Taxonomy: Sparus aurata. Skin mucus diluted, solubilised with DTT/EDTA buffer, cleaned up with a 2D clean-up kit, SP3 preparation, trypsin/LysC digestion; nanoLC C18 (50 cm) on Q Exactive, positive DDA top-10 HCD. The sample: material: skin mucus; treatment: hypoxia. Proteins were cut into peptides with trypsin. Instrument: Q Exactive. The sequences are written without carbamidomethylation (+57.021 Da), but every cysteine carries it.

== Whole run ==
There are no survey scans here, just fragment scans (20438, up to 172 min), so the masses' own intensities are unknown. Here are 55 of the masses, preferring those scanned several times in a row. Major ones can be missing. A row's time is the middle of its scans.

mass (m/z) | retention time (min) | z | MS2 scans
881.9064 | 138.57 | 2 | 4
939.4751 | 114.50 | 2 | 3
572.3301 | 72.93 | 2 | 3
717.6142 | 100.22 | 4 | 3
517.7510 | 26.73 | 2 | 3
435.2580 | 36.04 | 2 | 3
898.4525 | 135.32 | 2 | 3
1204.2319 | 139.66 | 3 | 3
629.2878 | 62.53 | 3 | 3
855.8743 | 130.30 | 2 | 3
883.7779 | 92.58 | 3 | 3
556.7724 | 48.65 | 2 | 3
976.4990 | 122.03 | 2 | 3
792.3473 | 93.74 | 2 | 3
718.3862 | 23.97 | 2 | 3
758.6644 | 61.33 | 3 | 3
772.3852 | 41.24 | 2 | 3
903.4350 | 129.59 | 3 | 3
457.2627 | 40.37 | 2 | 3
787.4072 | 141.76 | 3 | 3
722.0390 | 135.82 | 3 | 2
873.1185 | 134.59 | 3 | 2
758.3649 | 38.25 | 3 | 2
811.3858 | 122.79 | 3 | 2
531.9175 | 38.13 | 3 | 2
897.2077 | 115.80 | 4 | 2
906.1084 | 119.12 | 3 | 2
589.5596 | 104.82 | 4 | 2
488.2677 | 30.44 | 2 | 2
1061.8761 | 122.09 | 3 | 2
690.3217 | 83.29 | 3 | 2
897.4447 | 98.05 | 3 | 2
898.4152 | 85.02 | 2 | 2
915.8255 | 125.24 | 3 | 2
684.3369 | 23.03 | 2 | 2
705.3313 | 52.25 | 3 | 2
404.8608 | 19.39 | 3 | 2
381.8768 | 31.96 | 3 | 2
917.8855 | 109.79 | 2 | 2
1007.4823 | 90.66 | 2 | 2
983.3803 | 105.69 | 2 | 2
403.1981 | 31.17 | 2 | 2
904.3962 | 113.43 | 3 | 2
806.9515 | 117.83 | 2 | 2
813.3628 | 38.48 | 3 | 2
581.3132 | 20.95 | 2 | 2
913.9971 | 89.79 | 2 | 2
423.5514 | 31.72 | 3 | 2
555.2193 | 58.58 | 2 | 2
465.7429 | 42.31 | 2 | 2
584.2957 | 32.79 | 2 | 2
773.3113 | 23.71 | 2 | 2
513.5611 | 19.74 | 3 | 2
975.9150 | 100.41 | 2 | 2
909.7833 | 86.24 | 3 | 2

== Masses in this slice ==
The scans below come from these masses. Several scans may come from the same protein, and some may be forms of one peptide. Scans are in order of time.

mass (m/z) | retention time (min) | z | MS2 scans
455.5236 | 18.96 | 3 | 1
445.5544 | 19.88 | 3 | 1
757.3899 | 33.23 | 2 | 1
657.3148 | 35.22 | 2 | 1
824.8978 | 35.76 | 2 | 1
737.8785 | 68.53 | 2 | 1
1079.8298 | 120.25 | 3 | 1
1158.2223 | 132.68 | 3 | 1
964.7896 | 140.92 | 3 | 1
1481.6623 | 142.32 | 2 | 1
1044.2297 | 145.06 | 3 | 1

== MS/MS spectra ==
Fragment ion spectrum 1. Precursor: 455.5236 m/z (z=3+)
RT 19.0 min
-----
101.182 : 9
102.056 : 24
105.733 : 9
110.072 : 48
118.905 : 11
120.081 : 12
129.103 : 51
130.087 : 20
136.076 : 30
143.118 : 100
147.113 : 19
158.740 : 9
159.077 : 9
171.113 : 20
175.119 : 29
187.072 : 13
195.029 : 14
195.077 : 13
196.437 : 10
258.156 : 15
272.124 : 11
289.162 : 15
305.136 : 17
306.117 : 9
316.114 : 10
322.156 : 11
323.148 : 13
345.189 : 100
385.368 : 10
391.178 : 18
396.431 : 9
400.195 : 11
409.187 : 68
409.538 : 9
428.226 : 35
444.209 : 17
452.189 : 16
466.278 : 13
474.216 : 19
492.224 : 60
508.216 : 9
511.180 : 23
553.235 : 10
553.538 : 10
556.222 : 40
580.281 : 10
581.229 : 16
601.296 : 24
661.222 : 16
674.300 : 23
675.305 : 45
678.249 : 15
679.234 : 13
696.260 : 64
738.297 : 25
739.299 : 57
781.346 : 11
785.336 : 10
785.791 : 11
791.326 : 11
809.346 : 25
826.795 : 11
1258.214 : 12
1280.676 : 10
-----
Possible sequences:
  ANHEEDLM[Oxidation]SM[Oxidation]R	secure
Peak assignments:
- 175.119: y(1) +R
- 322.156: y(2) +M[Oxidation]
- 409.187: y(3) +S
- 556.222: y(4) +M[Oxidation]
- 323.148: b(3) +ANH
- 452.189: b(4) +E
- 581.229: b(5) +E
- 696.260: b(6) +D
- 809.346: b(7) +L
- 258.156: y(2)-CH4SO
- 345.189: y(3)-CH4SO
- 391.178: y(3)-H2O
- 492.224: y(4)-CH4SO
- 305.136: b(3)-H2O
- 306.117: b(3)-NH3
- 678.249: b(6)-H2O
- 679.234: b(6)-NH3
- 791.326: b(7)-H2O
- 553.235: a(5)
- 781.346: a(7)
- 511.180: int HEED
- 102.056: imm. E
- 110.072: imm. H

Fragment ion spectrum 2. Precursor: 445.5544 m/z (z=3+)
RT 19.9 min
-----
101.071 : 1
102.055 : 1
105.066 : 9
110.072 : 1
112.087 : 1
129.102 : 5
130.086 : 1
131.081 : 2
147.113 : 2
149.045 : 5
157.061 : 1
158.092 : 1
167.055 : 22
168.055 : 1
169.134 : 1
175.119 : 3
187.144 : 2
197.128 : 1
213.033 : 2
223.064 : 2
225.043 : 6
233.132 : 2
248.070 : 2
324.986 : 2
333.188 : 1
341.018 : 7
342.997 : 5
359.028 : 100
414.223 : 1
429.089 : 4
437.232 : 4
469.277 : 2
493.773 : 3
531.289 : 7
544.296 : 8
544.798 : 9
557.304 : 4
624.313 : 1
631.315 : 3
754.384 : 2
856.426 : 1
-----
Possible sequences:
  SCTLARDPTTGR	probable
Peak assignments:
- 175.119: y(1) +R
- 333.188: y(3) +TG
- 531.289: y(5) +PT
- 437.232: y(8)²⁺ +ARD
- 493.773: y(9)²⁺ +L
- 544.296: y(10)²⁺ +T
- 624.313: y(11)²⁺ +C
- 248.070: b(2) +SC
- 158.092: y(1)-NH3
- 856.426: y(8)-NH3
- 112.087: imm. R-NH3
- 544.798: y(10)²⁺ iso1

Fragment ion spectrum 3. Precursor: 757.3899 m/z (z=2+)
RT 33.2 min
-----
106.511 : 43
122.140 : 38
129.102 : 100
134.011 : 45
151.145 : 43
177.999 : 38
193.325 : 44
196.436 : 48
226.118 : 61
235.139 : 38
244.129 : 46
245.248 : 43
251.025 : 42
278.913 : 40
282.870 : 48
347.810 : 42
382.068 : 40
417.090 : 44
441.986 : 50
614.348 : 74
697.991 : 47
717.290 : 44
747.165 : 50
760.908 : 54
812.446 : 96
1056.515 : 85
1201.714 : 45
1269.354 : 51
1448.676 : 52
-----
Possible sequences:
  DKLTDEPTPAAEVK	probable
Peak assignments:
- 614.348: y(6)
- 812.446: y(8) +PT
- 1056.515: y(10) +DE
- 244.129: b(2) +DK
- 129.102: y(1)-H2O
- 226.118: b(2)-H2O

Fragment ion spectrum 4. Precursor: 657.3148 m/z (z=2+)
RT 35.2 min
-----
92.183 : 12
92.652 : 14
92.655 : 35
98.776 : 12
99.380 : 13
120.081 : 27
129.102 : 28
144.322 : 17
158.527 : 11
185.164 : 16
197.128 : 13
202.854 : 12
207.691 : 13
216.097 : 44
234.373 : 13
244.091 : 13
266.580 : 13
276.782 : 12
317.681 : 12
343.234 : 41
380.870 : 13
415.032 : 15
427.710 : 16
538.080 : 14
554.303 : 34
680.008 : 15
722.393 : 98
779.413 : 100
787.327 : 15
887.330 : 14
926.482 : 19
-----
Possible sequences:
  GEGGSFGPAGPAGPR	probable
Peak assignments:
- 554.303: y(6)
- 722.393: y(8) +PA
- 779.413: y(9) +G
- 926.482: y(10) +F
- 244.091: b(3) +GEG
- 216.097: a(3)
- 120.081: imm. F

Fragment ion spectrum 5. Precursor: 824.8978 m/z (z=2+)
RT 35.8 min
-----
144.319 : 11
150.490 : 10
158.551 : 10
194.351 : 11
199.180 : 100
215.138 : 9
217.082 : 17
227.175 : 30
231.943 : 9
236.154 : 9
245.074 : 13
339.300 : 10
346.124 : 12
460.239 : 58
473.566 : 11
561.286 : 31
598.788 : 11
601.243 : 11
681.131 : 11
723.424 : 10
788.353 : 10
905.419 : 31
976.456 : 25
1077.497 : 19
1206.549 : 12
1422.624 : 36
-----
Possible sequences:
  LITDETATQDTPSEK	secure
Peak assignments:
- 460.239: y(4)
- 561.286: y(5) +T
- 905.419: y(8) +TQD
- 976.456: y(9) +A
- 1077.497: y(10) +T
- 1206.549: y(11) +E
- 1422.624: y(13) +TD
- 227.175: b(2) +LI
- 199.180: a(2)
- 215.138: int IT
- 217.082: int TD
- 245.074: int DE
- 346.124: int TDE

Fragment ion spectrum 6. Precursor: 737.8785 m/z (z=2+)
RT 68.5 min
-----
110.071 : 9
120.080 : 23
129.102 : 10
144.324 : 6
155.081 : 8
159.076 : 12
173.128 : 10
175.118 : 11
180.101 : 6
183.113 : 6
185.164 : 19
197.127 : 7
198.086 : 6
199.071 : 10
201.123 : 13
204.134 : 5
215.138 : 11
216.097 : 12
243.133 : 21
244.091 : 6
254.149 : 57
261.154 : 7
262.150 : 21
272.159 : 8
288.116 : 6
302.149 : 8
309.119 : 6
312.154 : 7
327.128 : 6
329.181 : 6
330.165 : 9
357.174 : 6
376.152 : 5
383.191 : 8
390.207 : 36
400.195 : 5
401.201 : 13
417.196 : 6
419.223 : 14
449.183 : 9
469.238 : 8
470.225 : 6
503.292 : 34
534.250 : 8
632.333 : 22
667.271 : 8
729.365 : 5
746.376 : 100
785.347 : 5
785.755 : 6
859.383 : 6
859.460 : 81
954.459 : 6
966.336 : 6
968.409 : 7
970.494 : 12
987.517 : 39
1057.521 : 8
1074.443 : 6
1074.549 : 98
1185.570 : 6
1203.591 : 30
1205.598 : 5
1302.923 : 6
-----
Possible sequences:
  ASLESQLNEIQSR	secure
Peak assignments:
- 175.118: y(1) +R
- 262.150: y(2) +S
- 390.207: y(3) +Q
- 503.292: y(4) +I
- 632.333: y(5) +E
- 746.376: y(6) +N
- 859.460: y(7) +L
- 987.517: y(8) +Q
- 1074.549: y(9) +S
- 1203.591: y(10) +E
- 159.076: b(2) +AS
- 272.159: b(3) +L
- 401.201: b(4) +E
- 970.494: y(8)-NH3
- 1057.521: y(9)-NH3
- 1185.570: y(10)-H2O
- 254.149: b(3)-H2O
- 383.191: b(4)-H2O
- 470.225: b(5)-H2O
- 173.128: int SL-CO
- 183.113: int SL-H2O
- 198.086: int SQ-H2O
- 201.123: int SL
- 215.138: int LE-CO
- 216.097: int SQ
- 243.133: int LE
- 244.091: int NE
- 312.154: int SLE-H2O
- 329.181: int SQL
- 330.165: int SLE
- 357.174: int LNE
- 417.196: int SLES

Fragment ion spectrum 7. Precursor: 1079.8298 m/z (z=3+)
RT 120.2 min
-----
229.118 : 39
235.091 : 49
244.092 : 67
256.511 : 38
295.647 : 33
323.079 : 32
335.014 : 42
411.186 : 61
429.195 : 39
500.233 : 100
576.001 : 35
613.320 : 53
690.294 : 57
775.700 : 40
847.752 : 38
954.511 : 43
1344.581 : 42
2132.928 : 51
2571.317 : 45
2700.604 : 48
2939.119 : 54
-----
Possible sequences:
  EVEAAIVELKPETMLDTQTDTNTTEDQTD	uncertain
Peak assignments:
- 235.091: y(2) +TD
- 229.118: b(2) +EV
- 429.195: b(4) +EA
- 500.233: b(5) +A
- 613.320: b(6) +I
- 954.511: b(9) +VEL
- 411.186: b(4)-H2O

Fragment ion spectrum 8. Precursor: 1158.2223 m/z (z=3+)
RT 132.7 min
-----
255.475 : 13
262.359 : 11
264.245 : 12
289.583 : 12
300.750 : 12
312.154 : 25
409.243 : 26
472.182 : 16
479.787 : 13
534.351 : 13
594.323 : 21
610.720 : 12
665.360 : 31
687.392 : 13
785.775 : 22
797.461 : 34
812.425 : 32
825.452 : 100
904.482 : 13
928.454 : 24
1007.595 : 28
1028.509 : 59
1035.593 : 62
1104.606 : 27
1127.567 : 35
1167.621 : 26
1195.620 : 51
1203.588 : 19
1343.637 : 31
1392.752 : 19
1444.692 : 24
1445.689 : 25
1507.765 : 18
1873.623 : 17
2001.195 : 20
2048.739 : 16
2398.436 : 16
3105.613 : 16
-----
Possible sequences:
  IIQRDQAPICPVDASGCFTSEVTDFAGQYVK	probable
Peak assignments:
- 409.243: y(3) +YVK
- 594.323: y(5) +GQ
- 665.360: y(6) +A
- 812.425: y(7) +F
- 1028.509: y(9) +TD
- 1127.567: y(10) +V
- 1343.637: y(12) +SE
- 1444.692: y(13) +T
- 825.452: b(7)
- 1035.593: b(9) +PI
- 1195.620: b(10) +C
- 797.461: a(7)
- 1007.595: a(9)
- 1167.621: a(10)
- 312.154: int PVD
- 472.182: int CPVD
- 1445.689: y(13) iso1

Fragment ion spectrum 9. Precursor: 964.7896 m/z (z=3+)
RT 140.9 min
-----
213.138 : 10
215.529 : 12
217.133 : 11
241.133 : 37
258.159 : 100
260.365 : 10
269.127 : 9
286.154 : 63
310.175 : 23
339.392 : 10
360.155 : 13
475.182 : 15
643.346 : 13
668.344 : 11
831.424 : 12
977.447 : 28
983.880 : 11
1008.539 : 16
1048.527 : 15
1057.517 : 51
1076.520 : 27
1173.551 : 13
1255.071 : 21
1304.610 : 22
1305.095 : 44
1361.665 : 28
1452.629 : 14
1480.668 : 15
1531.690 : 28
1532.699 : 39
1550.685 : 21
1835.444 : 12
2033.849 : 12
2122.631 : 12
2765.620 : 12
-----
Possible sequences:
  WVVGFCDERLVPFDDPESTYGLYK	probable
Peak assignments:
- 310.175: y(2) +YK
- 643.346: y(5) +YGL
- 831.424: y(7) +ST
- 1057.517: y(9) +PE
- 1531.690: y(13)
- 286.154: b(2) +WV
- 1361.665: b(11)
- 258.159: a(2)
- 360.155: int PFD
- 475.182: int PFDD
- 1532.699: y(13) iso1

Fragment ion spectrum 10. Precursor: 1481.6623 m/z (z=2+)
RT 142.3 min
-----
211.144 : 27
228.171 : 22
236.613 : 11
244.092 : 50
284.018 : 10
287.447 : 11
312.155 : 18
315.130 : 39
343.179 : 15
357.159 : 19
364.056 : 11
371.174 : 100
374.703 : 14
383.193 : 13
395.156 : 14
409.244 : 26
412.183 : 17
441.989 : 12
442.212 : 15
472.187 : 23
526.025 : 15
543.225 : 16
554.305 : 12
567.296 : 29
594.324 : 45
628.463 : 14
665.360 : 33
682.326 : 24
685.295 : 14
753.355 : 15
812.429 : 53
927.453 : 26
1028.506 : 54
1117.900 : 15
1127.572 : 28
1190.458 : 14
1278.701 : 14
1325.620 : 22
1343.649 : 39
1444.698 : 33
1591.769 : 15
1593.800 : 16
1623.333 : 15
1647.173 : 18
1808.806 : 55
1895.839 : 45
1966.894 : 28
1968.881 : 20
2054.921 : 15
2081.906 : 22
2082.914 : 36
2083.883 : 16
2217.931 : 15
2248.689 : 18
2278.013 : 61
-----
Against scan 8, the neutral mass is about 510.34 Da lighter. Shared peaks include scan 8's y(3), y(5), y(6), y(7), y(9), y(10), y(12) and y(13). Moved by the same mass: scan 8's b(10) to 685.295 (b(6) here).
Possible sequences:
  DQAPICPVDASGCFTSEVTDFAGQYVK	secure
Peak assignments:
- 409.244: y(3) +YVK
- 594.324: y(5) +GQ
- 665.360: y(6) +A
- 812.429: y(7) +F
- 927.453: y(8) +D
- 1028.506: y(9) +T
- 1127.572: y(10) +V
- 1343.649: y(12) +SE
- 1444.698: y(13) +T
- 1591.769: y(14) +F
- 1808.806: y(16) +GC
- 1895.839: y(17) +S
- 1966.894: y(18) +A
- 2081.906: y(19) +D
- 2278.013: y(21) +PV
- 244.092: b(2) +DQ
- 315.130: b(3) +A
- 412.183: b(4) +P
- 685.295: b(6) +IC
- 228.171: y(2)-H2O
- 1325.620: y(12)-H2O
- 395.156: b(4)-NH3
- 211.144: int PI
- 312.155: int PVD
- 357.159: int CPV
- 371.174: int PIC
- 383.193: int PVDA
- 442.212: int APIC
- 472.187: int CPVD
- 567.296: int PICPV
- 682.326: int PICPVD
- 2082.914: y(19) iso1

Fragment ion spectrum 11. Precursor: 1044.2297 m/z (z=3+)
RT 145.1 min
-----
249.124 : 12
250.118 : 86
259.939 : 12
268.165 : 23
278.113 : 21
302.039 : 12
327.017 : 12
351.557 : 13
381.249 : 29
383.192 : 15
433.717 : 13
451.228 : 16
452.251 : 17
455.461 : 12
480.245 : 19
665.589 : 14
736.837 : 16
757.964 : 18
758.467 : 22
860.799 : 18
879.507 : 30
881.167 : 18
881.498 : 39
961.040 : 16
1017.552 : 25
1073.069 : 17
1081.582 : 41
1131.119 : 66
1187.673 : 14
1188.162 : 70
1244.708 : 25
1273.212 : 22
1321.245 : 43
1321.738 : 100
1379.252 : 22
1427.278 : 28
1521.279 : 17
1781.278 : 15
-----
Possible sequences:
  NYPDPGLIVQNYGADALRLYLINSPVVR	uncertain
Peak assignments:
- 1017.552: y(18)²⁺
- 1081.582: y(19)²⁺ +Q
- 1131.119: y(20)²⁺ +V
- 1187.673: y(21)²⁺ +I
- 1321.245: y(24)²⁺ +PGL
- 1427.278: y(26)²⁺ +PD
- 278.113: b(2) +NY
- 1073.069: y(19)-NH3²⁺
- 250.118: a(2)
- 268.165: int PGL
- 381.249: int PGLI
- 383.192: int DPGL
- 480.245: int PDPGL
- 1321.738: y(24)²⁺ iso1

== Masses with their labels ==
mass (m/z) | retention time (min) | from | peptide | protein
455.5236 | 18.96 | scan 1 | ANHEEDLM[Oxidation]SM[Oxidation]R | Keratin, type I cytoskeletal 13-like (A0A671WE89) (or a close relative)
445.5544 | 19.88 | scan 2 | SCTLARDPTTGR | PUF60
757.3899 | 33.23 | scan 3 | DKLTDEPTPAAEVK | parp14rs1
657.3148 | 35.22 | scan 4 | GEGGSFGPAGPAGPR | COL1A2
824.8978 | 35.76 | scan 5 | LITDETATQDTPSEK | parp14rs1
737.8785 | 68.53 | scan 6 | ASLESQLNEIQSR | Keratin, type I cytoskeletal 13-like (A0A671WE89) (or a close relative)
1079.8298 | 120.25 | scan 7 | EVEAAIVELKPETMLDTQTDTNTTEDQTD (uncertain) | G3BP1, if the peptide is right
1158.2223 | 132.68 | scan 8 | IIQRDQAPICPVDASGCFTSEVTDFAGQYVK | IARS1
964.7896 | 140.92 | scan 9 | WVVGFCDERLVPFDDPESTYGLYK | PGLS
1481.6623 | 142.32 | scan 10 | DQAPICPVDASGCFTSEVTDFAGQYVK | IARS1
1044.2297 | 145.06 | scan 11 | NYPDPGLIVQNYGADALRLYLINSPVVR (uncertain) | IARS1, if the peptide is right

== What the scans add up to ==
- Scans 1 and 6: 2 peptides of Keratin, type I cytoskeletal 13-like (LOC115576003, A0A671WE89). These scans cover residues 237-247 and 339-351 of its 409 residues.
- Scans 3 and 5: 2 peptides of Poly [ADP-ribose] polymerase (parp14rs1, A0A671VZ19). These scans cover residues 84-98 and 110-123 of its 1783 residues.
- Scans 8 and 10: 2 peptides of Isoleucine--tRNA ligase, cytoplasmic (IARS1, A0A671U5C9). These scans cover residues 367-397 of its 1294 residues. Scan 11 may belong here too.